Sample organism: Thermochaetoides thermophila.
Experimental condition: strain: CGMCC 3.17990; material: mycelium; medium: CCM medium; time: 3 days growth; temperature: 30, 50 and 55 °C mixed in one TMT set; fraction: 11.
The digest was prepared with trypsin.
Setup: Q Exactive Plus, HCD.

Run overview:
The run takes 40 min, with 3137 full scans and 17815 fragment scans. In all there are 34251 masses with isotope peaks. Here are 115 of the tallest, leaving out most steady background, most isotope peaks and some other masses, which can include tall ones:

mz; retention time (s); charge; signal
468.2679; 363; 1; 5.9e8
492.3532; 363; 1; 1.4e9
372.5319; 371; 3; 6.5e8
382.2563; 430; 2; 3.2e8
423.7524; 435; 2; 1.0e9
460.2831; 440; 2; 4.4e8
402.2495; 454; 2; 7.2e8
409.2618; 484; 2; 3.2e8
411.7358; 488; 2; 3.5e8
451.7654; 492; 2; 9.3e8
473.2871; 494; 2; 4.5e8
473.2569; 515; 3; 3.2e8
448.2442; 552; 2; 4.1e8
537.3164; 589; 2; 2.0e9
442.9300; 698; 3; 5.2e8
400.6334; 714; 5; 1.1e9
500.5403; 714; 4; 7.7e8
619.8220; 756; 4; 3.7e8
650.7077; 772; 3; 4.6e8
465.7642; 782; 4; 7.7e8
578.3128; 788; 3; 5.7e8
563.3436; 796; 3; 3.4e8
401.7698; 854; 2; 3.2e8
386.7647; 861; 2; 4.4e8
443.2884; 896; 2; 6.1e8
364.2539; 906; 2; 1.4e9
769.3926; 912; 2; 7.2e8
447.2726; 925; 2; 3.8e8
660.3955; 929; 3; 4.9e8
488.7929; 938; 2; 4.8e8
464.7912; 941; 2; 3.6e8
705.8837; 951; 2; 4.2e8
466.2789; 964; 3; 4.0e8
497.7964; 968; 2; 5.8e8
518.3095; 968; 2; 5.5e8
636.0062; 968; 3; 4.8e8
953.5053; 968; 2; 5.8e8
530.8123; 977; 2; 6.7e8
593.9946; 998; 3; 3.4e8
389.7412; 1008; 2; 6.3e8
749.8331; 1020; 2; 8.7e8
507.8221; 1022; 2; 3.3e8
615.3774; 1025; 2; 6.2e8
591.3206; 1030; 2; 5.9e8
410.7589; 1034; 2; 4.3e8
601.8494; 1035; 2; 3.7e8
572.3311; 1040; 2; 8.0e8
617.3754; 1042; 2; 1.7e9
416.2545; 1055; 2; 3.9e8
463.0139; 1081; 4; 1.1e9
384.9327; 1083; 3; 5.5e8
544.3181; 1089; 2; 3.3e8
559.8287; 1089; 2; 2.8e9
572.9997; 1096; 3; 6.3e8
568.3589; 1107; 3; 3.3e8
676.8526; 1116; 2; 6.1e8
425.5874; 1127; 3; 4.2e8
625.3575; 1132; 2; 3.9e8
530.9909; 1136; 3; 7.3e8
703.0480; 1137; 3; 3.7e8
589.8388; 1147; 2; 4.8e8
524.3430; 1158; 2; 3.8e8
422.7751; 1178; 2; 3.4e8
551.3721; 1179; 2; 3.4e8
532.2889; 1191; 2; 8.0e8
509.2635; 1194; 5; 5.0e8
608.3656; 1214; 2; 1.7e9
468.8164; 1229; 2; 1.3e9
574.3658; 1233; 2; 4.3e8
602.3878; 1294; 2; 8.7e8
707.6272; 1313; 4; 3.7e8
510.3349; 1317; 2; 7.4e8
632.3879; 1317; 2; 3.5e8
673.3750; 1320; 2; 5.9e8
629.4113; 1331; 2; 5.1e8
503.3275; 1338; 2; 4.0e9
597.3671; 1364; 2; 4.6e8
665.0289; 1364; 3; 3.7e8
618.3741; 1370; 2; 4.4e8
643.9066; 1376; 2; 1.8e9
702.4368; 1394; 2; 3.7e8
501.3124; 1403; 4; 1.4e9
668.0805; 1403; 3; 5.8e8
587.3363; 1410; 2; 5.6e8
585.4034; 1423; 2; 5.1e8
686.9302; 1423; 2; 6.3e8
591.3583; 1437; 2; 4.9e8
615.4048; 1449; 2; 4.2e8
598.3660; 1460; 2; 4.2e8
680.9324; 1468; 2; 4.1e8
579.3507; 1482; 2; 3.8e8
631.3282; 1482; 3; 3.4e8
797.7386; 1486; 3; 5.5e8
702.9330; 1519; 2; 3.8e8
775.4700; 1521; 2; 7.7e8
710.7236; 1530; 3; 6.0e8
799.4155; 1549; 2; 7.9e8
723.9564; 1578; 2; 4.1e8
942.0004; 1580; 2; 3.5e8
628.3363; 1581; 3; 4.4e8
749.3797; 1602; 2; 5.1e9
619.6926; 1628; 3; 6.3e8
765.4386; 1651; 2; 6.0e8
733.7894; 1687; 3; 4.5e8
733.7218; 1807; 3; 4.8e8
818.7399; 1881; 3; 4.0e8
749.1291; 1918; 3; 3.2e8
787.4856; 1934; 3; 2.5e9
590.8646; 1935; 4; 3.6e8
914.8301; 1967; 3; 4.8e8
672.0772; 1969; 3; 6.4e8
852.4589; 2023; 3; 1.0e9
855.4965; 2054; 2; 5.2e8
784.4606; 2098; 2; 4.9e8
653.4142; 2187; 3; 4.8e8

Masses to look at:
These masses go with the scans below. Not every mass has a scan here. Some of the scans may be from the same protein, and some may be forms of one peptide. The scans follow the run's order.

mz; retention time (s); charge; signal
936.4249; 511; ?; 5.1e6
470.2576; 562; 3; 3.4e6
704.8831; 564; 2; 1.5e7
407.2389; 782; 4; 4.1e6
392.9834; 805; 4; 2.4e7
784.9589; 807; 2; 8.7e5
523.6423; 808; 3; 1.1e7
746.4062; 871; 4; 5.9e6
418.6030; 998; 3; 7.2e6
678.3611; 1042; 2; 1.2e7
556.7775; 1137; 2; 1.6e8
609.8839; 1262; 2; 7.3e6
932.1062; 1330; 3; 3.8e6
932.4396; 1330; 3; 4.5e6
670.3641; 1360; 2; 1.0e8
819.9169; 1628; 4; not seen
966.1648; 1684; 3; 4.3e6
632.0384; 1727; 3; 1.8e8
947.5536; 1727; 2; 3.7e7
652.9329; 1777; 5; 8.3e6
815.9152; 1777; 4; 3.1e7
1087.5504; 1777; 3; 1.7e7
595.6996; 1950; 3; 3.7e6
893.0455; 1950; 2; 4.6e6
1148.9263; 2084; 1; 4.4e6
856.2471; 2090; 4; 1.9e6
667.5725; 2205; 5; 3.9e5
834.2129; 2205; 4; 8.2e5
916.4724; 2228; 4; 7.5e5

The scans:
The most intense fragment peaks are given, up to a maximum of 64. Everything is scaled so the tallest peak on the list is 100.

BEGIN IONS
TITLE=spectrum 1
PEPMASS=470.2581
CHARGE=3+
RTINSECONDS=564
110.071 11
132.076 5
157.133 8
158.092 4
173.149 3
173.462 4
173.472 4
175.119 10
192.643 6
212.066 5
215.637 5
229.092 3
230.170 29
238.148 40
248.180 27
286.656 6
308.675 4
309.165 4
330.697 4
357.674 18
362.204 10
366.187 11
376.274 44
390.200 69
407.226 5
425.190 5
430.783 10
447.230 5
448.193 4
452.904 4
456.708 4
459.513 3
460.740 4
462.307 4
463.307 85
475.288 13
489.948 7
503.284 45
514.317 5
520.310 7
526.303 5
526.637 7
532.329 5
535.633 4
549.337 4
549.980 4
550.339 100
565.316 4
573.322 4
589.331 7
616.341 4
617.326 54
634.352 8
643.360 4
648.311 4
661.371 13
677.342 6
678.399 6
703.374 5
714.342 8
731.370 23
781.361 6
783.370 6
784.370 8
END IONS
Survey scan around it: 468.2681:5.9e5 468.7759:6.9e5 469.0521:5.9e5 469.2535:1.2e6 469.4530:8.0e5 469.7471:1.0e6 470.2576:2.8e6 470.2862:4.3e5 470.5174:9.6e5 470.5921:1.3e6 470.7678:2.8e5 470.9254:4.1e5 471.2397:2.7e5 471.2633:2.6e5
Interpreted peaks: y1 (376.274); y2 (463.307); y3 (550.339); y4 (678.399); b1 (390.200); b2 (503.284); b3 (617.326); b4 (731.370); y3-H2O (532.329); y4-NH3 (661.371); y4-H2O^2 (330.697); b4-NH3 (714.342); a1 (362.204); a2 (475.288); a3 (589.331); a4 (703.374); int NN (229.092); whole tag (230.170)
Match: (tmt)-C(cam)INNQSSK(tmt)
Reliability: very high
Source protein: alpha-amylase (CTHT_0020660, G0S3D9, Chaetomium thermophilum)

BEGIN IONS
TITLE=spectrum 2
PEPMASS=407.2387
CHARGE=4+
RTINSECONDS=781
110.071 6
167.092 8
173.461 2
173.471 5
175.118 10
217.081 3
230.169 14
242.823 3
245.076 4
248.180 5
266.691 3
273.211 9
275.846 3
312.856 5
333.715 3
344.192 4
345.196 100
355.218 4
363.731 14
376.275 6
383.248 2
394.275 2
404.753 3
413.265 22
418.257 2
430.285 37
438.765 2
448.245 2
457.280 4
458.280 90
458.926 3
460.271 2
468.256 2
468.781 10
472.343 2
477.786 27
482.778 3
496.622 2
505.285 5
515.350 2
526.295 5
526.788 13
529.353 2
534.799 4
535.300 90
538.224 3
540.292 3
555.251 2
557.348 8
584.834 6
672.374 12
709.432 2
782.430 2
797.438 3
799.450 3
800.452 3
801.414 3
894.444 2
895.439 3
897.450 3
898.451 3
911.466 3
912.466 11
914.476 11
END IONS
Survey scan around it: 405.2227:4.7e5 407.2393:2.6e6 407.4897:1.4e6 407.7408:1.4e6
Interpreted peaks: y1 (175.118); y2^2 (266.691); y3^2 (363.731); y3^3 (242.823); y4^2 (413.265); y4^3 (275.846); y5^2 (477.786); y6^2 (535.300); y7^2 (584.834); b1 (345.196); b2 (458.280); b3 (557.348); b4 (672.374); b5 (801.414); y2-NH3 (515.350); y3-NH3 (709.432); y3-NH3^2 (355.218); y4-NH3^2 (404.753); y5-H2O^2 (468.781); y6-H2O^2 (526.295); y6-NH3^2 (526.788); a2 (430.285); a3 (529.353); int DE-CO (217.081); int DE (245.076); int DEVH(cam) (538.224); imm. H (110.071); whole tag (230.169)
Match: (tmt)-DLVDEVH(cam)K(tmt)R
Reliability: high
Source protein: alpha-amylase (CTHT_0020660, G0S3D9, Chaetomium thermophilum)

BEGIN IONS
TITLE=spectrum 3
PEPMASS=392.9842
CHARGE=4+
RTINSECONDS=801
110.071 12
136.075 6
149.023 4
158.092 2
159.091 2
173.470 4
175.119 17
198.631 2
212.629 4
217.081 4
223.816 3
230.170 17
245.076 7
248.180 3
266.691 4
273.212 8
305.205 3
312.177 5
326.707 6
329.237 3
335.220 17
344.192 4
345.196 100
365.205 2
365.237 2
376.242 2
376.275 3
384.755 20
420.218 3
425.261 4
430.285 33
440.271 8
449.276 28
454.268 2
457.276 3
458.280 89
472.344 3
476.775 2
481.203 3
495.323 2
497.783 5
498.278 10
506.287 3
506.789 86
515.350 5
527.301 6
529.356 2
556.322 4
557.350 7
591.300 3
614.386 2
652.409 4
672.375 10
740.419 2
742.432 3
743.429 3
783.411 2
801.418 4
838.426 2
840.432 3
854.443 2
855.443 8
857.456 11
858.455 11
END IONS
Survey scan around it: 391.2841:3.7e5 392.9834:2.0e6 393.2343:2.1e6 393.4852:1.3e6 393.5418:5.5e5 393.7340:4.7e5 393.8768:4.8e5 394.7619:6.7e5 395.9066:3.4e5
Compared with scan 2, this peptide measures about 57.02 Da lighter. The peaks in common include that scan's b1, b2, b3, b4, b5, y1 and y2^2. Moved by the same mass, divided by the ion's charge: that scan's y3^2 to 335.220, y3^3 to 223.816, y4^2 to 384.755, y5^2 to 449.276, y6^2 to 506.789.
Interpreted peaks: y1 (175.119); y2^2 (266.691); y3^2 (335.220); y3^3 (223.816); y4^2 (384.755); y5^2 (449.276); y6^2 (506.789); y7^2 (556.322); b1 (345.196); b2 (458.280); b3 (557.350); b4 (672.375); b5 (801.418); y1-NH3 (158.092); y2-NH3 (515.350); y3-NH3 (652.409); y3-NH3^2 (326.707); y4-NH3^2 (376.242); y6-H2O^2 (497.783); y6-NH3^2 (498.278); b2-H2O (440.271); b5-H2O (783.411); a2 (430.285); a3 (529.356); int DE-CO (217.081); int DE (245.076); int DEVH (481.203); int HK(tmt) (495.323); imm. H (110.071); whole tag (230.170)
Match: (tmt)-DLVDEVHK(tmt)R
Reliability: very high
Source protein: alpha-amylase (CTHT_0020660, G0S3D9, Chaetomium thermophilum)

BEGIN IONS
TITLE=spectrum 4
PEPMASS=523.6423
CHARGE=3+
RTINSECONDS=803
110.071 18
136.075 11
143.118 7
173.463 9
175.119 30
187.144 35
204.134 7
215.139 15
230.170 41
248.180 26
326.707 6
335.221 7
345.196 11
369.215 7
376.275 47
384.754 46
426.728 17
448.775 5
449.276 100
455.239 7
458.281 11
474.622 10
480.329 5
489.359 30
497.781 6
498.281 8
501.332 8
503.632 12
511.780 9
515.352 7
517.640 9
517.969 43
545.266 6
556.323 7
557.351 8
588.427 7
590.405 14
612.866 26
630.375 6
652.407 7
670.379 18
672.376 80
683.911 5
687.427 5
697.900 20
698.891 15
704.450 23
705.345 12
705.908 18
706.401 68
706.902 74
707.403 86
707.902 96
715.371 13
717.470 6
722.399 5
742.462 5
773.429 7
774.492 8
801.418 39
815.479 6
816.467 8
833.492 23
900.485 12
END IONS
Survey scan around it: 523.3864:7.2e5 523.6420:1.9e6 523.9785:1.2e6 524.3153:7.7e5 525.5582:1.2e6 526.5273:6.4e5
Same neutral mass as scan 3, in a different charge state and at about the same time. The peaks in common include scan 3's b3, b4, b5, y1, y3^2, y4^2, y5^2 and y7^2.
Interpreted peaks: y1 (175.119); y3^2 (335.221); y4^2 (384.754); y5^2 (449.276); y7^2 (556.323); y8^2 (612.866); b1 (345.196); b2 (458.281); b3 (557.351); b4 (672.376); b5 (801.418); b6 (900.485); b8^2 (697.900); y2-NH3 (515.352); y3-NH3 (652.407); y3-NH3^2 (326.707); y6-H2O^2 (497.781); y6-NH3^2 (498.281); precursor-H2O^3 (517.640); precursor-NH3^3 (517.969); imm. H (110.071); whole tag (230.170)
Match: (tmt)-DLVDEVHK(tmt)R
Reliability: very high
Source protein: alpha-amylase (CTHT_0020660, G0S3D9, Chaetomium thermophilum)

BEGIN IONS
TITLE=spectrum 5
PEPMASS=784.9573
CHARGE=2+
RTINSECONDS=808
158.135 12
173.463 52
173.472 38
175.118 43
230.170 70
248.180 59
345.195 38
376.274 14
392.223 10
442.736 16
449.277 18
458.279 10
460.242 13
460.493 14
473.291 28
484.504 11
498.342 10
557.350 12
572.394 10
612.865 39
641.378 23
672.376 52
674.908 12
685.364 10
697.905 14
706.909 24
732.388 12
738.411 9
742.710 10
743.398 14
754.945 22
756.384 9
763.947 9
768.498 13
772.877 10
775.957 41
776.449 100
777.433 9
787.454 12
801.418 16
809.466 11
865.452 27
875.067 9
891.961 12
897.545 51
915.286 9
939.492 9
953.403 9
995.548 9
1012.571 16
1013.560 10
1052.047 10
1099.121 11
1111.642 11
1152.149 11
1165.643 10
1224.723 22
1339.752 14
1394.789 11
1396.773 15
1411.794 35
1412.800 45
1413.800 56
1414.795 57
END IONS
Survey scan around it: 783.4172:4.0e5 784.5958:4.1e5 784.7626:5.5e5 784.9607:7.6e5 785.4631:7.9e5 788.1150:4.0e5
Same neutral mass as scan 4, at another charge and at about the same time. The peaks in common include scan 4's b2, b3, b4, b5, b8^2, y1, y5^2 and y8^2.
Interpreted peaks: y1 (175.118); y4 (768.498); y5 (897.545); y5^2 (449.277); y6 (1012.571); y7 (1111.642); y8 (1224.723); y8^2 (612.865); b1 (345.195); b2 (458.279); b3 (557.350); b4 (672.376); b5 (801.418); b8 (1394.789); b8^2 (697.905); y6-NH3 (995.548); precursor-H2O^2 (775.957); precursor-NH3^2 (776.449); whole tag (230.170)
Match: (tmt)-DLVDEVHK(tmt)R
Reliability: very high
Source protein: alpha-amylase (CTHT_0020660, G0S3D9, Chaetomium thermophilum)

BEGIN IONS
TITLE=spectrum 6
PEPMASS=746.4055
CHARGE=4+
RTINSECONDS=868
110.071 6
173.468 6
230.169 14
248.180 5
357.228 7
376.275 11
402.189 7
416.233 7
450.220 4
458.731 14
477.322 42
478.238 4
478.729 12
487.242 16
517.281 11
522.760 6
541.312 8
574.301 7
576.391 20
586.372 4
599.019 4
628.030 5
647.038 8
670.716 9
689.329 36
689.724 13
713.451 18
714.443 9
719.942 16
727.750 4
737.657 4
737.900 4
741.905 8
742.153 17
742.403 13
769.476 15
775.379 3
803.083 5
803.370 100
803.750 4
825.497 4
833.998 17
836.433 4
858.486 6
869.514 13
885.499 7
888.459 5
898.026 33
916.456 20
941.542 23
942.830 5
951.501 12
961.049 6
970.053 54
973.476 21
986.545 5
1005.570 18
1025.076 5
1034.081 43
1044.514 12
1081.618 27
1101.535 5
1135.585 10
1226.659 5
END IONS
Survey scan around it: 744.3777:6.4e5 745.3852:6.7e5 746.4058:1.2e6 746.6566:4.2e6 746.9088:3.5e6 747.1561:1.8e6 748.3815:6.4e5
Interpreted peaks: y1 (376.275); y2 (477.322); y3 (576.391); y4 (713.451); y4^2 (357.228); y6 (885.499); y8 (1081.618); y8^2 (541.312); y9^2 (719.942); y10^2 (769.476); y11^2 (833.998); y12^2 (869.514); y13^2 (898.026); y13^3 (599.019); y14^2 (941.542); y14^3 (628.030); y15^2 (970.053); y15^3 (647.038); y16^2 (1005.570); y16^3 (670.716); y17^2 (1034.081); y17^3 (689.724); b2 (416.233); b3 (517.281); b4 (574.301); b5 (689.329); b6 (803.370); b7 (916.456); b8 (973.476); b9 (1044.514); b10 (1101.535); b16^2 (951.501); b20^2 (1135.585); b21^3 (803.083); y15-H2O^2 (961.049); y17-H2O^2 (1025.076); a6 (775.379); a7 (888.459); precursor-H2O^4 (741.905); precursor-NH3^4 (742.153); int EVK(tmt) (586.372); imm. H (110.071); whole tag (230.169); precursor-NH3^4 isotope (742.403)
Match: (tmt)-DATGDNLGAGSGAEVK(tmt)PVGDHVTK(tmt)
Reliability: very high
Source protein: Uncharacterized protein (CTHT_0054260, G0SBP0, Chaetomium thermophilum)

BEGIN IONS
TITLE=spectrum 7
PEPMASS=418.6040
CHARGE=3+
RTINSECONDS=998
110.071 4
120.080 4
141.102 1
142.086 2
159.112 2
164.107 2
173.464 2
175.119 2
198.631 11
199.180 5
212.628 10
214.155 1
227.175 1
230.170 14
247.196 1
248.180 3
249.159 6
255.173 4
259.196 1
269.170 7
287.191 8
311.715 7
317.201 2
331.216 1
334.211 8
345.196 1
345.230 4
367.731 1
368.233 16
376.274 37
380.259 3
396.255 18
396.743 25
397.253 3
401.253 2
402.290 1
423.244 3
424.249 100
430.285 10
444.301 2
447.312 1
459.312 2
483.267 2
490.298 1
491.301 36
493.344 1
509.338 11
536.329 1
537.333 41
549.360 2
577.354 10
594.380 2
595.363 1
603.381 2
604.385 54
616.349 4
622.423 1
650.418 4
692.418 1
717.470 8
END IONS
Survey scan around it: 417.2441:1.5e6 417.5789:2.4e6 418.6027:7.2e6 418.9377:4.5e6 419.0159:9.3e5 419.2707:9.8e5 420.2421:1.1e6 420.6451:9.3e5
Interpreted peaks: y1 (376.274); y2 (491.301); y3 (604.385); y4 (717.470); b1 (287.191); b2 (424.249); b2^2 (212.628); b3 (537.333); b3^2 (269.170); b4 (650.418); a1 (259.196); a2 (396.255); a3 (509.338); a4 (622.423); int LI-CO (199.180); int LI (227.175); imm. H (110.071); whole tag (230.170)
Match: (tmt)-GHLILDK(tmt)
Reliability: very high
Source protein: Uncharacterized protein (CTHT_0054260, G0SBP0, Chaetomium thermophilum)

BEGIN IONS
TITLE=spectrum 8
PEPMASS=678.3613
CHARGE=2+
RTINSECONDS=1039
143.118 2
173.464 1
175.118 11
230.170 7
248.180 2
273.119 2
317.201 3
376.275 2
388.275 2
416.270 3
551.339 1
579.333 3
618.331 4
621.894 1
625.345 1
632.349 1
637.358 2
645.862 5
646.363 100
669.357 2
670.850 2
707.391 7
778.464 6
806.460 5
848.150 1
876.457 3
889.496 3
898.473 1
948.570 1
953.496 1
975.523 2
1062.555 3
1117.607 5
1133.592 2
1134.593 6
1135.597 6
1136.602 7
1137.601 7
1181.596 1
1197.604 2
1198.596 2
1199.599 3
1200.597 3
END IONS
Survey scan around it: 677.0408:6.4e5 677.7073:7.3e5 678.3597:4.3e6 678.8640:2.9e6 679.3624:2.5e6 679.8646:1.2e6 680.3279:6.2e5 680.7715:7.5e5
Interpreted peaks: y1 (175.118); b1 (317.201); b2 (416.270); b3 (579.333); b4 (707.391); b5 (806.460); b6 (953.496); b8 (1181.596); y2-NH3 (273.119); y7-CH4SO (876.457); y8-CH4SO (975.523); b6-CH4SO (889.496); b8-CH4SO (1117.607); a2 (388.275); a3 (551.339); a5 (778.464); precursor-CH4SO^2 (646.363); precursor-H2O^2 (669.357); whole tag (230.170)
Match: (tmt)-SVYQVM(ox)IDR
Reliability: very high
Source protein: alpha-amylase (CTHT_0020660, G0S3D9, Chaetomium thermophilum)

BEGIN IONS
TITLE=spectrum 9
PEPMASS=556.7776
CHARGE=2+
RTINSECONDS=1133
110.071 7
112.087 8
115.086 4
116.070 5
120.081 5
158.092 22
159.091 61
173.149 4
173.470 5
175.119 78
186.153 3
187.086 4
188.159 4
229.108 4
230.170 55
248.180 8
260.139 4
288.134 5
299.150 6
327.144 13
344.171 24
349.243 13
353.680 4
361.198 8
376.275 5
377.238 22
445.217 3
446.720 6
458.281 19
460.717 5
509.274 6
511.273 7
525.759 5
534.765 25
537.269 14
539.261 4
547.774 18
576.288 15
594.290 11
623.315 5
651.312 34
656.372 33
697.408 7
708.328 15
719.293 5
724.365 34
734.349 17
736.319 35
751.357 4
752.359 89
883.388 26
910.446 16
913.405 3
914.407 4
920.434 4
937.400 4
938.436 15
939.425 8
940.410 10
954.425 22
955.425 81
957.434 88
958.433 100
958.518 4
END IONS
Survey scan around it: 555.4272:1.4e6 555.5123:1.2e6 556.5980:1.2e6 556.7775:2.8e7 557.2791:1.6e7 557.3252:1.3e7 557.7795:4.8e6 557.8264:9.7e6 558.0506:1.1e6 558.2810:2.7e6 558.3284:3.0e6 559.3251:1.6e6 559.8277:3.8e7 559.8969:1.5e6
Interpreted peaks: y1 (175.119); y2 (361.198); y4^2 (260.139); y5 (576.288); y6 (736.319); b1 (377.238); b2 (537.269); b3 (594.290); b4 (651.312); b5 (752.359); b6 (938.436); y1-NH3 (158.092); y2-NH3 (344.171); y3-NH3 (445.217); y6-NH3 (719.293); b5-H2O (734.349); b6-H2O (920.434); a1 (349.243); a2 (509.274); a4 (623.315); a5 (724.365); a6 (910.446); precursor-H2O^2 (547.774); int TW (288.134); imm. R-NH3 (112.087); imm. F (120.081); imm. W (159.091); whole tag (230.170)
Match: (tmt)-FC(cam)GGTWR
Reliability: very high
Source protein: alpha-amylase (CTHT_0020660, G0S3D9, Chaetomium thermophilum)

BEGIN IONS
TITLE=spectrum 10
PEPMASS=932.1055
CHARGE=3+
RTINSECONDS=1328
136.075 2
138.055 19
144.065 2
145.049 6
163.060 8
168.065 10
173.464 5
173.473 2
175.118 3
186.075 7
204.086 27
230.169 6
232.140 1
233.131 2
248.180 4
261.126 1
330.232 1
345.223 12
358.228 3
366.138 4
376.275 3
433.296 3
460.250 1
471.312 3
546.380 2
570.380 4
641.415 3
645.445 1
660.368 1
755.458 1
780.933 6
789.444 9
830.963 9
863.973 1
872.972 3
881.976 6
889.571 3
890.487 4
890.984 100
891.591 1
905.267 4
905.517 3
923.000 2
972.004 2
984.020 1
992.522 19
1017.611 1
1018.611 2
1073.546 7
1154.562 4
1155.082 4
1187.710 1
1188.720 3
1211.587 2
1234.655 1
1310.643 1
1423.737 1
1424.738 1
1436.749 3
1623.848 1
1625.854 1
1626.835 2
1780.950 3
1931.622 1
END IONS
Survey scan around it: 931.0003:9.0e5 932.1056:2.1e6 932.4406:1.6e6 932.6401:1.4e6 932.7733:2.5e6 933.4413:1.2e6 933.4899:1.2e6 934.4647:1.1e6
Interpreted peaks: y1 (175.118); y3 (345.223); y4 (460.250); y6 (660.368); b1 (358.228); b2 (471.312); b3 (570.380); b4 (641.415); b5 (755.458); a1 (330.232); HexNAc fragment oxonium (138.055); HexNAc fragment oxonium (144.065); HexNAc-2H2O oxonium (168.065); HexNAc-H2O oxonium (186.075); HexNAc oxonium (204.086); HexHexNAc oxonium (366.138); Y0^2 (789.444); Y1^2 (890.984); Y2^2 (992.522); Y3^2 (1073.546); Y1 (1780.950); imm. Y (136.075); whole tag (230.169)
Match: (tmt)-QLVAN(HexNAc2Hex5)YSIDGLR
Reliability: high
Source protein: alpha-amylase (CTHT_0020660, G0S3D9, Chaetomium thermophilum)

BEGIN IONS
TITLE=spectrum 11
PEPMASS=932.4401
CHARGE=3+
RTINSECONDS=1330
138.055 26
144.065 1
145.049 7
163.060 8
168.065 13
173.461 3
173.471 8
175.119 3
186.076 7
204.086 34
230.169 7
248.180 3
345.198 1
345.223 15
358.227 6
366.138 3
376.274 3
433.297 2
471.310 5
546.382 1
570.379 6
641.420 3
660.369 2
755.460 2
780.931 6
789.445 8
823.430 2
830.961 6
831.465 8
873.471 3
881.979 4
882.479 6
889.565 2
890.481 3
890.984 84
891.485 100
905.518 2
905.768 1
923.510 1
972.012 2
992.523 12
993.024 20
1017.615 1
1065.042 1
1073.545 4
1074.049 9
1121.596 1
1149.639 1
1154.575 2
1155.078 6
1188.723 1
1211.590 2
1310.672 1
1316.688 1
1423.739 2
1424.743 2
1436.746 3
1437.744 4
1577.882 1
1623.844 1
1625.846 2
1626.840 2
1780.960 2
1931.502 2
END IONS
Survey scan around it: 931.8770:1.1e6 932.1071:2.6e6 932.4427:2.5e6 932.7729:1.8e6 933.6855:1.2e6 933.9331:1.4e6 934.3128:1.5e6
Interpreted peaks: y1 (175.119); y3 (345.223); y6 (660.369); y7 (823.430); b1 (358.227); b2 (471.310); b3 (570.379); b4 (641.420); b5 (755.460); HexNAc fragment oxonium (138.055); HexNAc fragment oxonium (144.065); HexNAc-2H2O oxonium (168.065); HexNAc-H2O oxonium (186.076); HexNAc oxonium (204.086); HexHexNAc oxonium (366.138); Y0^2 (789.445); Y1^2 (890.984); Y2^2 (992.523); Y3^2 (1073.545); Y4^2 (1154.575); Y0 (1577.882); Y1 (1780.960); whole tag (230.169); Y1^2 isotope (891.485); Y2^2 isotope (993.024); Y3^2 isotope (1074.049); Y4^2 isotope (1155.078)
Match: (tmt)-QLVAN(HexNAc2Hex5)YSIDGLR at M+1
Reliability: high
Source protein: alpha-amylase (CTHT_0020660, G0S3D9, Chaetomium thermophilum)

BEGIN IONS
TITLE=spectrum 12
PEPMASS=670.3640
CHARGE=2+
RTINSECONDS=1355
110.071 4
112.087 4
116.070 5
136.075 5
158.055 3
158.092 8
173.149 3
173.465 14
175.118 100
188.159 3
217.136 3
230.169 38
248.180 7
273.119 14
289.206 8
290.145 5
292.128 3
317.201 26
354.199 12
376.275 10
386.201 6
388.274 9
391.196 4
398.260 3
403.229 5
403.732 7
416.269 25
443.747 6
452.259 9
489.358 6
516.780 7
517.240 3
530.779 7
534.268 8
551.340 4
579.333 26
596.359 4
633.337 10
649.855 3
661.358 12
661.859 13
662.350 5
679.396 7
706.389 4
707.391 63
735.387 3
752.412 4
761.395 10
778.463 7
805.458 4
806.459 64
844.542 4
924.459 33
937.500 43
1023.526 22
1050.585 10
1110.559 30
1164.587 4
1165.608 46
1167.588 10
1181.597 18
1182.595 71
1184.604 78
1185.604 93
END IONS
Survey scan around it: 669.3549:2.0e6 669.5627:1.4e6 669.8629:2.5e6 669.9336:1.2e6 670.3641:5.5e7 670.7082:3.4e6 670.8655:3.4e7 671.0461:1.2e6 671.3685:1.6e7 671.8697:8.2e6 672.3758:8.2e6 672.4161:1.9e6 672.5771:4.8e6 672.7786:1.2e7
Compared with scan 8, the neutral mass is about 15.99 Da lighter. Shared peaks include scan 8's b1, b2, b3, b4, b5 and y1. Moved by the same mass: that scan's b6 to 937.500, b8 to 1165.608.
Interpreted peaks: y1 (175.118); y2 (290.145); y3 (403.229); y4 (534.268); y5 (633.337); y6 (761.395); y7 (924.459); y8 (1023.526); b1 (317.201); b2 (416.269); b3 (579.333); b4 (707.391); b5 (806.459); b6 (937.500); b7 (1050.585); b8 (1165.608); y1-NH3 (158.092); y2-NH3 (273.119); y3-NH3 (386.201); y4-NH3 (517.240); b2-H2O (398.260); a1 (289.206); a2 (388.274); a3 (551.340); a4 (679.396); a5 (778.463); precursor-H2O^2 (661.358); int YQ (292.128); int VYQ (391.196); imm. R-NH3 (112.087); imm. Y (136.075); whole tag (230.169); precursor-H2O^2 isotope (661.859)
Match: (tmt)-SVYQVMIDR
Reliability: very high
Source protein: alpha-amylase (CTHT_0020660, G0S3D9, Chaetomium thermophilum)

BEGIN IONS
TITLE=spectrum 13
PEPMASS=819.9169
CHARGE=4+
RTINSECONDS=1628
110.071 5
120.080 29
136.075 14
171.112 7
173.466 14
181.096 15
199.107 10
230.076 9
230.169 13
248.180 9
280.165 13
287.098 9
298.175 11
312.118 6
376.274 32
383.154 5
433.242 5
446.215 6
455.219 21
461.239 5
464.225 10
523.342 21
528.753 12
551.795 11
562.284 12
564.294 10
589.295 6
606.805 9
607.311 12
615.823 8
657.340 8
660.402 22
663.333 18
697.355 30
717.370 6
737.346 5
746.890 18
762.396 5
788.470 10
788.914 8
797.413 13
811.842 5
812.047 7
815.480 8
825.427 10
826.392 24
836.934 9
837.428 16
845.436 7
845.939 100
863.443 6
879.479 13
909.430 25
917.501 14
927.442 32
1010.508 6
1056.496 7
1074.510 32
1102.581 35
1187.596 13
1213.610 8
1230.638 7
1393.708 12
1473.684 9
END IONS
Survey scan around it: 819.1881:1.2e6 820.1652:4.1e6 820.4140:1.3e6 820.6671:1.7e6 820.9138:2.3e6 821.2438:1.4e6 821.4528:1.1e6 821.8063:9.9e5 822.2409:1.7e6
Interpreted peaks: y1 (376.274); y2 (523.342); y3 (660.402); y5 (917.501); y7 (1102.581); y7^2 (551.795); y8 (1230.638); y8^2 (615.823); y9 (1393.708); y9^2 (697.355); y10^2 (746.890); y11^2 (797.413); y12^2 (845.939); y12^3 (564.294); b3 (562.284); b4 (663.333); b5 (826.392); b6 (927.442); b7 (1074.510); b8 (1187.596); b11 (1473.684); y8-NH3 (1213.610); y8-NH3^2 (607.311); y12-H2O^2 (836.934); y12-NH3^2 (837.428); b5-CH4SO (762.396); b6-CH4SO (863.443); b6-H2O (909.430); b7-CH4SO (1010.508); b7-H2O (1056.496); int GI (171.112); int PT-H2O (181.096); int PT (199.107); int ND (230.076); int PTV-H2O (280.165); int NDG (287.098); int PTV (298.175); int PTVY (461.239); int PTVYQ (589.295); imm. H (110.071); imm. F (120.080); imm. Y (136.075); whole tag (230.169)
Match: (tmt)-NAM(ox)TYTFLNDGIPTVYQGQEQHFK(tmt)
Reliability: very high
Source protein: alpha-amylase (CTHT_0020660, G0S3D9, Chaetomium thermophilum)

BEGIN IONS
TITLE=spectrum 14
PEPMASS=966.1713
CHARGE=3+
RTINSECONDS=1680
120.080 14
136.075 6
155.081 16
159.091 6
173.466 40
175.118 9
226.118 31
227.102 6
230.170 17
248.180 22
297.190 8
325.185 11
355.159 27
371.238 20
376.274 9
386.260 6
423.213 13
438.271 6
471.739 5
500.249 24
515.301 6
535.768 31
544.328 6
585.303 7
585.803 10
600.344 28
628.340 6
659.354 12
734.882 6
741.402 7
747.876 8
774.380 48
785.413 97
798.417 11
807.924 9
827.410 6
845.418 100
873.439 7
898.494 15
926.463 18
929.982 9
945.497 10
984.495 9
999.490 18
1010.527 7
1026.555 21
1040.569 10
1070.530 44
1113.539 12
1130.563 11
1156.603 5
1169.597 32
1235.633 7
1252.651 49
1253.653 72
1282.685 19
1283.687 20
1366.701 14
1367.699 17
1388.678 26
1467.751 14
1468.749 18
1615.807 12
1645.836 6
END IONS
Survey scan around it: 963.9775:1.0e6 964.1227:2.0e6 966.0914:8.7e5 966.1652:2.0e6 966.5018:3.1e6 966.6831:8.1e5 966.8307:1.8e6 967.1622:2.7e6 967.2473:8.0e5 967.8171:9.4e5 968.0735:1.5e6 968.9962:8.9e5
Interpreted peaks: y1 (175.118); y3 (371.238); y7 (785.413); y8 (898.494); y9 (1026.555); y11 (1252.651); y12 (1366.701); y13 (1467.751); b2 (386.260); b4 (544.328); b5 (659.354); b6 (774.380); b7 (845.418); b9 (999.490); b10 (1070.530); b11 (1169.597); b12 (1282.685); y11-NH3 (1235.633); b7-H2O (827.410); int PG (155.081); int APG (226.118); int PE (227.102); int PGAV (325.185); int PEQ (355.159); int PGAVL (438.271); imm. F (120.080); whole tag (230.170); y11 isotope (1253.653); b12 isotope (1283.687); y12 isotope (1367.699); y13 isotope (1468.749)
Match: (tmt)-GVSADDAPGAVLFTNPEQIPSTEPVR
Reliability: high
Source protein: Uncharacterized protein (CTHT_0054260, G0SBP0, Chaetomium thermophilum)

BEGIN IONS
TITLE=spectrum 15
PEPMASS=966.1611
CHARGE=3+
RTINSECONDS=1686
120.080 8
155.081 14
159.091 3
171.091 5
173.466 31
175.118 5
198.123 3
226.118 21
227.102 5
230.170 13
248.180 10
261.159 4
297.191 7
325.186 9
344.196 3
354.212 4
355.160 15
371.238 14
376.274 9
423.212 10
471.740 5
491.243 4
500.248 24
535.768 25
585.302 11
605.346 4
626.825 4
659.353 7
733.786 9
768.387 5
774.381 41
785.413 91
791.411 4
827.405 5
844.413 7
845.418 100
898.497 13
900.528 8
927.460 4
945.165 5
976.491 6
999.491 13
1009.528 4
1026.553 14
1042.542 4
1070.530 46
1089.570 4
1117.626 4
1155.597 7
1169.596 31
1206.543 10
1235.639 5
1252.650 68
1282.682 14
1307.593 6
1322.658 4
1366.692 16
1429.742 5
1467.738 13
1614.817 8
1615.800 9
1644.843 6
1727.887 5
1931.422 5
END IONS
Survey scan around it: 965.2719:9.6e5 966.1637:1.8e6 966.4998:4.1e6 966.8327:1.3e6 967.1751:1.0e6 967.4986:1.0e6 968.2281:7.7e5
Same precursor as scan 14 and at about the same time. Recurring here: scan 14's y1, y3, y7, y8, y9, y11, y12 and y13.
Interpreted peaks: y1 (175.118); y3 (371.238); y7 (785.413); y8 (898.497); y9 (1026.553); y10 (1155.597); y11 (1252.650); y11^2 (626.825); y12 (1366.692); y13 (1467.738); y14 (1614.817); y15 (1727.887); b5 (659.353); b6 (774.381); b7 (845.418); b9 (999.491); b10 (1070.530); b11 (1169.596); b12 (1282.682); b13 (1429.742); b15 (1644.843); y3-NH3 (354.212); y7-NH3 (768.387); y9-NH3 (1009.528); b7-H2O (827.405); int PG (155.081); int APG (226.118); int PE (227.102); int LF (261.159); int PGAV (325.186); int PEQ (355.160); imm. F (120.080); whole tag (230.170)
Match: (tmt)-GVSADDAPGAVLFTNPEQIPSTEPVR
Reliability: very high
Source protein: Uncharacterized protein (CTHT_0054260, G0SBP0, Chaetomium thermophilum)

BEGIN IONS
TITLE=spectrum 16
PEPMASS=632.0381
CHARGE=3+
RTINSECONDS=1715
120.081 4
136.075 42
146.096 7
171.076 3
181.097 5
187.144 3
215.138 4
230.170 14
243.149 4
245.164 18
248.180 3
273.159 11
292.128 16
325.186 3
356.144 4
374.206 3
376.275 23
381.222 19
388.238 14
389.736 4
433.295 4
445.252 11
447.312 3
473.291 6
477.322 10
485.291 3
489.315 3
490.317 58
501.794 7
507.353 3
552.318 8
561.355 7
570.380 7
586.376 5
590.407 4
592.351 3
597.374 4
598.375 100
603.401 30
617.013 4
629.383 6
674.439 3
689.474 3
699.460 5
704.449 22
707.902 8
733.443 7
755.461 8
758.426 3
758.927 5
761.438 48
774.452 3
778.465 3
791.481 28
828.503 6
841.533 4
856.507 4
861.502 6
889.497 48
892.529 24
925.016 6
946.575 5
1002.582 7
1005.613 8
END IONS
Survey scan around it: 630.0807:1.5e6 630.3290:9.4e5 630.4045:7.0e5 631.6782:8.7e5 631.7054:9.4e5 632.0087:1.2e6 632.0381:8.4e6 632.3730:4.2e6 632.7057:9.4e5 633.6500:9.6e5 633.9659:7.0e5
Interpreted peaks: y1 (376.275); y2 (490.317); y3 (603.401); y4 (704.449); y5 (791.481); y6 (892.529); y7 (1005.613); b2 (388.238); b3 (485.291); b4 (598.375); b5 (761.438); b6 (889.497); b7 (1002.582); y2-NH3 (473.291); y3-NH3 (586.376); y5-NH3 (774.452); a4 (570.380); a5 (733.443); a6 (861.502); int LT-CO (187.144); int LT (215.138); int YQ (292.128); int PLY (374.206); imm. Y (136.075); whole tag (230.170)
Match: (tmt)-SAPLYQLTSTLNK(tmt)
Reliability: very high
Source protein: alpha-amylase (CTHT_0020660, G0S3D9, Chaetomium thermophilum)

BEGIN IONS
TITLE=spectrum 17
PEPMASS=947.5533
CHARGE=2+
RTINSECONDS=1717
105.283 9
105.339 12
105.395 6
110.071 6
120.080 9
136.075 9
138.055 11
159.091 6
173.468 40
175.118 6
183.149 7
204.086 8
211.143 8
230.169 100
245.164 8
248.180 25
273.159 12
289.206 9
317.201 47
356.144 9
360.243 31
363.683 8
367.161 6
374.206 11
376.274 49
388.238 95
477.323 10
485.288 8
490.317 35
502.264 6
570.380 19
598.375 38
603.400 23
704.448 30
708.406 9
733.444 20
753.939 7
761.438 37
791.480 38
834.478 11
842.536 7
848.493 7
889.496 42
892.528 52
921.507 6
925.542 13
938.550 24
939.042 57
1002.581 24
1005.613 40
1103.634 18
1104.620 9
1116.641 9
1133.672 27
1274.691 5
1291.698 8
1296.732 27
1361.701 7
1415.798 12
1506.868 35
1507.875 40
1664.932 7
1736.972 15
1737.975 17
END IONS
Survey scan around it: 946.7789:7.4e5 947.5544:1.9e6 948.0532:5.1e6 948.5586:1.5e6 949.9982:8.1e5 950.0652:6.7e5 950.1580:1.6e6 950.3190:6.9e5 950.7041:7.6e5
Same neutral mass as scan 16, at another charge and at about the same time. Shared peaks include that scan's b7, y1, y2, y3, y4, y5, y6 and y7.
Interpreted peaks: y1 (376.274); y2 (490.317); y3 (603.400); y4 (704.448); y5 (791.480); y6 (892.528); y7 (1005.613); y8 (1133.672); y9 (1296.732); y11 (1506.868); y11^2 (753.939); b1 (317.201); b2 (388.238); b3 (485.288); b4 (598.375); b5 (761.438); b6 (889.496); b7 (1002.581); b8 (1103.634); b10 (1291.698); y8-NH3 (1116.641); b10-NH3 (1274.691); a1 (289.206); a2 (360.243); a4 (570.380); a5 (733.444); precursor-H2O^2 (938.550); precursor-NH3^2 (939.042); int PL-CO (183.149); int PL (211.143); int PLY (374.206); int PLYQ (502.264); imm. Y (136.075); whole tag (230.169); y11 isotope (1507.875)
Match: (tmt)-SAPLYQLTSTLNK(tmt)
Reliability: very high
Source protein: alpha-amylase (CTHT_0020660, G0S3D9, Chaetomium thermophilum)

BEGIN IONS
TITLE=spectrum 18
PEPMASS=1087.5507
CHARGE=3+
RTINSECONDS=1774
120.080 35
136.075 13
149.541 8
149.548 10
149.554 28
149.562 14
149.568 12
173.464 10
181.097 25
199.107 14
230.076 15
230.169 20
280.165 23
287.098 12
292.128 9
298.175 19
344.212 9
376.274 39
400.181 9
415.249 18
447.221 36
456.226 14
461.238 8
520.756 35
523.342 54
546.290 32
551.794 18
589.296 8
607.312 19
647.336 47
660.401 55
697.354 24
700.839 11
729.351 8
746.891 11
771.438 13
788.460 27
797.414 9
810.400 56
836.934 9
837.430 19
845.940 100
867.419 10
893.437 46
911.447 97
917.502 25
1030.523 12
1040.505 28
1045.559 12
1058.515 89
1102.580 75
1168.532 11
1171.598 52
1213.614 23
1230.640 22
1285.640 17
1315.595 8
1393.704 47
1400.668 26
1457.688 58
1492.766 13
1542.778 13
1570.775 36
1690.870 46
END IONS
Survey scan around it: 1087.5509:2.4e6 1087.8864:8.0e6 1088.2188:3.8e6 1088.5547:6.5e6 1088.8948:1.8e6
Against scan 13, this peptide measures about 16.01 Da lighter. Shared peaks include that scan's y7, y7^2, y8, y9, y9^2, y10^2, y11^2 and y12^2. Moved by the same mass: scan 13's b4 to 647.336, b5 to 810.400, b6 to 911.447, b7 to 1058.515, b8 to 1171.598.
Interpreted peaks: y1 (376.274); y2 (523.342); y3 (660.401); y4 (788.460); y5 (917.502); y6 (1045.559); y7 (1102.580); y7^2 (551.794); y8 (1230.640); y9 (1393.704); y9^2 (697.354); y10 (1492.766); y10^2 (746.891); y11^2 (797.414); y12 (1690.870); y12^2 (845.940); b1 (344.212); b2 (415.249); b3 (546.290); b4 (647.336); b5 (810.400); b6 (911.447); b7 (1058.515); b8 (1171.598); b9 (1285.640); b10 (1400.668); b11 (1457.688); b12 (1570.775); y4-NH3 (771.438); y8-NH3 (1213.614); y8-NH3^2 (607.312); y12-H2O^2 (836.934); y12-NH3^2 (837.430); b6-H2O (893.437); b7-H2O (1040.505); a7 (1030.523); a12 (1542.778); int PT-H2O (181.097); int PT (199.107); int ND (230.076); int PTV-H2O (280.165); int NDG (287.098); int YQ (292.128); int PTV (298.175); int LNDG (400.181); int PTVY (461.238); int PTVYQ (589.296); imm. F (120.080); imm. Y (136.075); whole tag (230.169)
Match: (tmt)-NAMTYTFLNDGIPTVYQGQEQHFK(tmt)
Reliability: very high
Source protein: alpha-amylase (CTHT_0020660, G0S3D9, Chaetomium thermophilum)

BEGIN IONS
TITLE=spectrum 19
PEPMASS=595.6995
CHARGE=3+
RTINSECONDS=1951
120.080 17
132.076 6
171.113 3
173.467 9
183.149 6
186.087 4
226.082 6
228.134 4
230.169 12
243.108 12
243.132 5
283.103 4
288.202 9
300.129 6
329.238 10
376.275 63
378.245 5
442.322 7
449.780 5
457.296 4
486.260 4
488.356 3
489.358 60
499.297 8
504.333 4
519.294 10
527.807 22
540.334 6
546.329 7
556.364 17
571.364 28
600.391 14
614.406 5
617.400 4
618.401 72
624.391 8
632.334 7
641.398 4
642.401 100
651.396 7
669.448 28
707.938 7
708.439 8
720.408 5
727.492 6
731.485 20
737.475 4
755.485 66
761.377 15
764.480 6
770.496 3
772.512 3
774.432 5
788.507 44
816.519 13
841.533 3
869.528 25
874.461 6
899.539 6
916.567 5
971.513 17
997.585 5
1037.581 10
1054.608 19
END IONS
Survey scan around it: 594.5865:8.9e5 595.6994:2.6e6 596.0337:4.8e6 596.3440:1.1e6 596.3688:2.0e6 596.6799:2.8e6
Interpreted peaks: y1 (376.275); y2 (489.358); y3 (618.401); y4 (731.485); y5 (788.507); y6 (916.567); b1 (329.238); b2 (442.322); b3 (571.364); b4 (642.401); b5 (755.485); b6 (869.528); b7 (997.585); b8 (1054.608); y3-H2O (600.391); y5-H2O (770.496); y6-NH3 (899.539); y6-H2O^2 (449.780); b4-H2O (624.391); b5-H2O (737.475); b8-NH3 (1037.581); a4 (614.406); a5 (727.492); a6 (841.533); int GL (171.113); int QG (186.087); int IN (228.134); int NQ (243.108); int LE (243.132); int NQG (300.129); whole tag (230.169)
Match: (tmt)-VLEAINQGLELK(tmt)
Reliability: very high
Source protein: Uncharacterized protein (CTHT_0054260, G0SBP0, Chaetomium thermophilum)

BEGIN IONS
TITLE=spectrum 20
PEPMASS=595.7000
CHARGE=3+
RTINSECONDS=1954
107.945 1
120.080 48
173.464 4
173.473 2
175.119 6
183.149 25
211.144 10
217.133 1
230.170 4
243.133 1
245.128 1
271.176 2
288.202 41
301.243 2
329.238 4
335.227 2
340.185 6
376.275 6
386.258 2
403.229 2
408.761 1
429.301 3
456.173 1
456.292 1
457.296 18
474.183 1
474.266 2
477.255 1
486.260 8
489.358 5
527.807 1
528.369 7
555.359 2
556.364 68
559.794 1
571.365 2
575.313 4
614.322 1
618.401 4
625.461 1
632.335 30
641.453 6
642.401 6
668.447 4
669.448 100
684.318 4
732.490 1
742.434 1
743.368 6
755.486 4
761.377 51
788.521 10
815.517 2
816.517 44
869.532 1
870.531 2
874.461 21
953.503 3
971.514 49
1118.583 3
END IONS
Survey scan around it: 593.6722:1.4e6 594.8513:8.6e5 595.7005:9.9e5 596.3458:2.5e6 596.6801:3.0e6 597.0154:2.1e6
The same precursor as scan 19 and at about the same time. Recurring here: scan 19's b1, b3, b4, b5, b6, y1, y2 and y3.
Interpreted peaks: y1 (376.275); y2 (489.358); y3 (618.401); b1 (329.238); b3 (571.365); b4 (642.401); b5 (755.486); b6 (869.532); a1 (301.243); whole tag (230.170)
Match: (tmt)-VLEAINQGLELK(tmt)
Reliability: high
Source protein: Uncharacterized protein (CTHT_0054260, G0SBP0, Chaetomium thermophilum)

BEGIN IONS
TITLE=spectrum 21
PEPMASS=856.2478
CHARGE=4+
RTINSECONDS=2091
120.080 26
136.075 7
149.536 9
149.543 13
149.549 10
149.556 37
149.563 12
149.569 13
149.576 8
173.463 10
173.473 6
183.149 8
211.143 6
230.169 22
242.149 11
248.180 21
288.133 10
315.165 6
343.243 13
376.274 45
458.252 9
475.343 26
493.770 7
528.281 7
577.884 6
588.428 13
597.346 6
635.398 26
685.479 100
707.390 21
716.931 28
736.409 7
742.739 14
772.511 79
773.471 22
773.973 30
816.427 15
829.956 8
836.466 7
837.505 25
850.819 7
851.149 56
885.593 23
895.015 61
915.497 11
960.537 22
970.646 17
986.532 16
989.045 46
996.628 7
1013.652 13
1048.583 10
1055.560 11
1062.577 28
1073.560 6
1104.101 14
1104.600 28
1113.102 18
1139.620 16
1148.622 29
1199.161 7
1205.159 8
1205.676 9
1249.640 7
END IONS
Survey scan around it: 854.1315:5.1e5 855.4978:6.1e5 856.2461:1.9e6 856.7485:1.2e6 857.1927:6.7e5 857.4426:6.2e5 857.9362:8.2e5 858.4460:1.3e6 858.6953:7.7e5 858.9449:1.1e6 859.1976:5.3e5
Interpreted peaks: y1 (376.274); y2 (475.343); y3 (588.428); y4 (685.479); y4^2 (343.243); y5 (772.511); y6 (885.593); y7 (1013.652); b7^2 (635.398); b8^2 (716.931); b9^2 (773.471); b10^2 (837.505); b11^2 (895.015); b12^2 (960.537); b13^2 (989.045); b14^2 (1062.577); b15^2 (1113.102); b16^2 (1148.622); b17^2 (1205.159); y7-NH3 (996.628); b15-H2O^2 (1104.101); b16-H2O^2 (1139.620); int PI-CO (183.149); int PI (211.143); int IQ (242.149); imm. F (120.080); imm. Y (136.075); whole tag (230.169); b9^2 isotope (773.973); b15-H2O^2 isotope (1104.600)
Match: (tmt)-GLINK(tmt)LD(cam)YIQDMGFTAIQISPIVK(tmt)
Reliability: low
Source protein: alpha-amylase (CTHT_0020660, G0S3D9, Chaetomium thermophilum), if the peptide is right

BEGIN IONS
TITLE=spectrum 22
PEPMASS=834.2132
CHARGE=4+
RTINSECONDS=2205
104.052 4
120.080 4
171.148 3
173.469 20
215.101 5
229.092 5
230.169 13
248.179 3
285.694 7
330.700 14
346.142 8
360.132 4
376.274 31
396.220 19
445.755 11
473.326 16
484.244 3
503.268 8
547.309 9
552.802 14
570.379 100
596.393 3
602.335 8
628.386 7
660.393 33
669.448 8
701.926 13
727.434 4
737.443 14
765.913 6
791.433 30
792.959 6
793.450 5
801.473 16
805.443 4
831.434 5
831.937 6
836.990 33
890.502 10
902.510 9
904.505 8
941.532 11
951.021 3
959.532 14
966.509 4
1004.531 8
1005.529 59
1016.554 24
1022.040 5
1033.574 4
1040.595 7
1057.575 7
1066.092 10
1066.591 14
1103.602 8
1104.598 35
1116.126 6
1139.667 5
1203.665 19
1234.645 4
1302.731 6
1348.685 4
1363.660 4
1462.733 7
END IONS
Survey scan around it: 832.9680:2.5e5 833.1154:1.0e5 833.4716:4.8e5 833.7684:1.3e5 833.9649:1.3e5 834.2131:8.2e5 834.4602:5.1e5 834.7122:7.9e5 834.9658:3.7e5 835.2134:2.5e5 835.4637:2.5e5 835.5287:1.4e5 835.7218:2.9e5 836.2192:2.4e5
Interpreted peaks: y1 (376.274); y2 (473.326); y3 (570.379); y3^2 (285.694); y4 (669.448); y7^2 (628.386); y8^2 (701.926); y9^2 (737.443); y10^2 (801.473); y11^2 (836.990); y12^2 (902.510); y13^2 (959.532); y14^2 (1016.554); y15^2 (1066.092); b3 (547.309); b4 (660.393); b5 (791.433); b6 (890.502); b7 (1005.529); b8 (1104.598); b9 (1203.665); b10 (1302.731); y10-NH3^2 (792.959); y13-NH3^2 (951.021); y15-NH3^2 (1057.575); b4-CH4SO (596.393); b5-CH4SO (727.434); b7-CH4SO (941.532); b8-CH4SO (1040.595); b9-CH4SO (1139.667); int VD (215.101); int NN (229.092); int MVD (346.142); int NNM (360.132); imm. M (104.052); imm. F (120.080); whole tag (230.169); y15^2 isotope (1066.591)
Match: (tmt)-GM(ox)LLMVDVVVNNMAQAFDNK(tmt)VPPK(tmt)
Reliability: very high
Source protein: alpha-amylase (CTHT_0020660, G0S3D9, Chaetomium thermophilum)

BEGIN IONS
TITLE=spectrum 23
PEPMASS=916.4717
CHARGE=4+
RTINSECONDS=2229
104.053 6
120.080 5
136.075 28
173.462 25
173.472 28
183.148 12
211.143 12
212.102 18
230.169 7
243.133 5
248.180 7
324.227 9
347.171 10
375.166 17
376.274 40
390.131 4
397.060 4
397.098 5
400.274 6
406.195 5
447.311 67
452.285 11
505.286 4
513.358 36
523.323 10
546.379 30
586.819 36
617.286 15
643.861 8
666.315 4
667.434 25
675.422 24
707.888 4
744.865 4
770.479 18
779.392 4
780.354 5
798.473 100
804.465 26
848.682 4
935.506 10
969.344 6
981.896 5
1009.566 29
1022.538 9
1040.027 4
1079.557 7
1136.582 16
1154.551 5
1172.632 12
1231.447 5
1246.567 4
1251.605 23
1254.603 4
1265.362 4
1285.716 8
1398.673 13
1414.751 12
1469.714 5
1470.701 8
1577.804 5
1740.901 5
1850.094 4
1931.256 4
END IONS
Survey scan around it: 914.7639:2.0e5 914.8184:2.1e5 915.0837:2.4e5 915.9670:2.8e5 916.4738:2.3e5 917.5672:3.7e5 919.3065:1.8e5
Interpreted peaks: y1 (376.274); y2 (447.311); y3 (546.379); y4 (675.422); y5 (804.465); y6 (935.506); y7 (1022.538); y8 (1079.557); y9 (1136.582); y10 (1251.605); y11 (1398.673); y12 (1469.714); b2 (400.274); b3 (513.358); b5 (667.434); b6 (798.473); b8 (1009.566); b9 (1172.632); b10 (1285.716); b11 (1414.751); a6 (770.479); int LP-CO (183.148); int LP (211.143); int PN (212.102); int LE (243.133); int LLP (324.227); int QAF (347.171); int PNY (375.166); int MEE (390.131); int YLE (406.195); int PLLQ (452.285); int PLLQA (523.323); int PNYLEY (780.354); imm. M (104.053); imm. F (120.080); imm. Y (136.075); whole tag (230.169)
Match: (tmt)-GLLPGMPNYLEYYPLLQAFN(deam)GGSMEEVAK(tmt) at M+2
Reliability: high
Source protein: alpha-amylase (CTHT_0020660, G0S3D9, Chaetomium thermophilum)

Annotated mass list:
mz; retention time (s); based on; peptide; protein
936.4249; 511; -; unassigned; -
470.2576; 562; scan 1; (tmt)-C(cam)INNQSSK(tmt); alpha-amylase (G0S3D9)
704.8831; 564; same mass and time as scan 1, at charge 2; (tmt)-C(cam)INNQSSK(tmt); alpha-amylase (G0S3D9)
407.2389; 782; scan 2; (tmt)-DLVDEVH(cam)K(tmt)R; alpha-amylase (G0S3D9)
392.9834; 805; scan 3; (tmt)-DLVDEVHK(tmt)R; alpha-amylase (G0S3D9)
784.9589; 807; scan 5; (tmt)-DLVDEVHK(tmt)R; alpha-amylase (G0S3D9)
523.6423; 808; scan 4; (tmt)-DLVDEVHK(tmt)R; alpha-amylase (G0S3D9)
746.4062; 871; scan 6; (tmt)-DATGDNLGAGSGAEVK(tmt)PVGDHVTK(tmt); Uncharacterized protein (G0SBP0)
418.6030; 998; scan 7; (tmt)-GHLILDK(tmt); Uncharacterized protein (G0SBP0)
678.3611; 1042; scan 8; (tmt)-SVYQVM(ox)IDR; alpha-amylase (G0S3D9)
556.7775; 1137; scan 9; (tmt)-FC(cam)GGTWR; alpha-amylase (G0S3D9)
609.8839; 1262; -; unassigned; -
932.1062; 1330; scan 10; (tmt)-QLVAN(HexNAc2Hex5)YSIDGLR; alpha-amylase (G0S3D9)
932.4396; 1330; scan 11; (tmt)-QLVAN(HexNAc2Hex5)YSIDGLR at M+1; alpha-amylase (G0S3D9)
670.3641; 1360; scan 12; (tmt)-SVYQVMIDR; alpha-amylase (G0S3D9)
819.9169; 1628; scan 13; (tmt)-NAM(ox)TYTFLNDGIPTVYQGQEQHFK(tmt); alpha-amylase (G0S3D9)
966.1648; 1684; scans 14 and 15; (tmt)-GVSADDAPGAVLFTNPEQIPSTEPVR; Uncharacterized protein (G0SBP0)
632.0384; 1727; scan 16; (tmt)-SAPLYQLTSTLNK(tmt); alpha-amylase (G0S3D9)
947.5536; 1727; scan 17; (tmt)-SAPLYQLTSTLNK(tmt); alpha-amylase (G0S3D9)
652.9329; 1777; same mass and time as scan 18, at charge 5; (tmt)-NAMTYTFLNDGIPTVYQGQEQHFK(tmt); alpha-amylase (G0S3D9)
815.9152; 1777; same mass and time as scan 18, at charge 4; (tmt)-NAMTYTFLNDGIPTVYQGQEQHFK(tmt); alpha-amylase (G0S3D9)
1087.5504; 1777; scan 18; (tmt)-NAMTYTFLNDGIPTVYQGQEQHFK(tmt); alpha-amylase (G0S3D9)
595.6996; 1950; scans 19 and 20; (tmt)-VLEAINQGLELK(tmt); Uncharacterized protein (G0SBP0)
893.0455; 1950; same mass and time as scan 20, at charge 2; (tmt)-VLEAINQGLELK(tmt); Uncharacterized protein (G0SBP0)
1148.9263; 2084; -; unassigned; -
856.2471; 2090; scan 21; (tmt)-GLINK(tmt)LD(cam)YIQDMGFTAIQISPIVK(tmt) (only a guess); alpha-amylase (G0S3D9), if the peptide is right
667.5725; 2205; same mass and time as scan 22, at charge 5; (tmt)-GM(ox)LLMVDVVVNNMAQAFDNK(tmt)VPPK(tmt); alpha-amylase (G0S3D9)
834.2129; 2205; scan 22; (tmt)-GM(ox)LLMVDVVVNNMAQAFDNK(tmt)VPPK(tmt); alpha-amylase (G0S3D9)
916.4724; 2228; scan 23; (tmt)-GLLPGMPNYLEYYPLLQAFN(deam)GGSMEEVAK(tmt) at M+2; alpha-amylase (G0S3D9)

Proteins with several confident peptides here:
- Scans 1, 2, 3, 4, 5, 8, 9, 10, 11, 12, 13, 16, 17, 18, 22 and 23: 9 peptides of alpha-amylase (CTHT_0020660, G0S3D9, Chaetomium thermophilum). These scans cover residues 32-40, 57-63, 122-154, 216-227, 269-297, 336-359, 378-390 and 431-438 of its 533 residues. Scan 21 may belong here too.
- Scans 6, 7, 14, 15, 19 and 20: 4 peptides of Uncharacterized protein (CTHT_0054260, G0SBP0, Chaetomium thermophilum). These scans cover residues 299-310, 459-465 and 1011-1060 of its 1922 residues.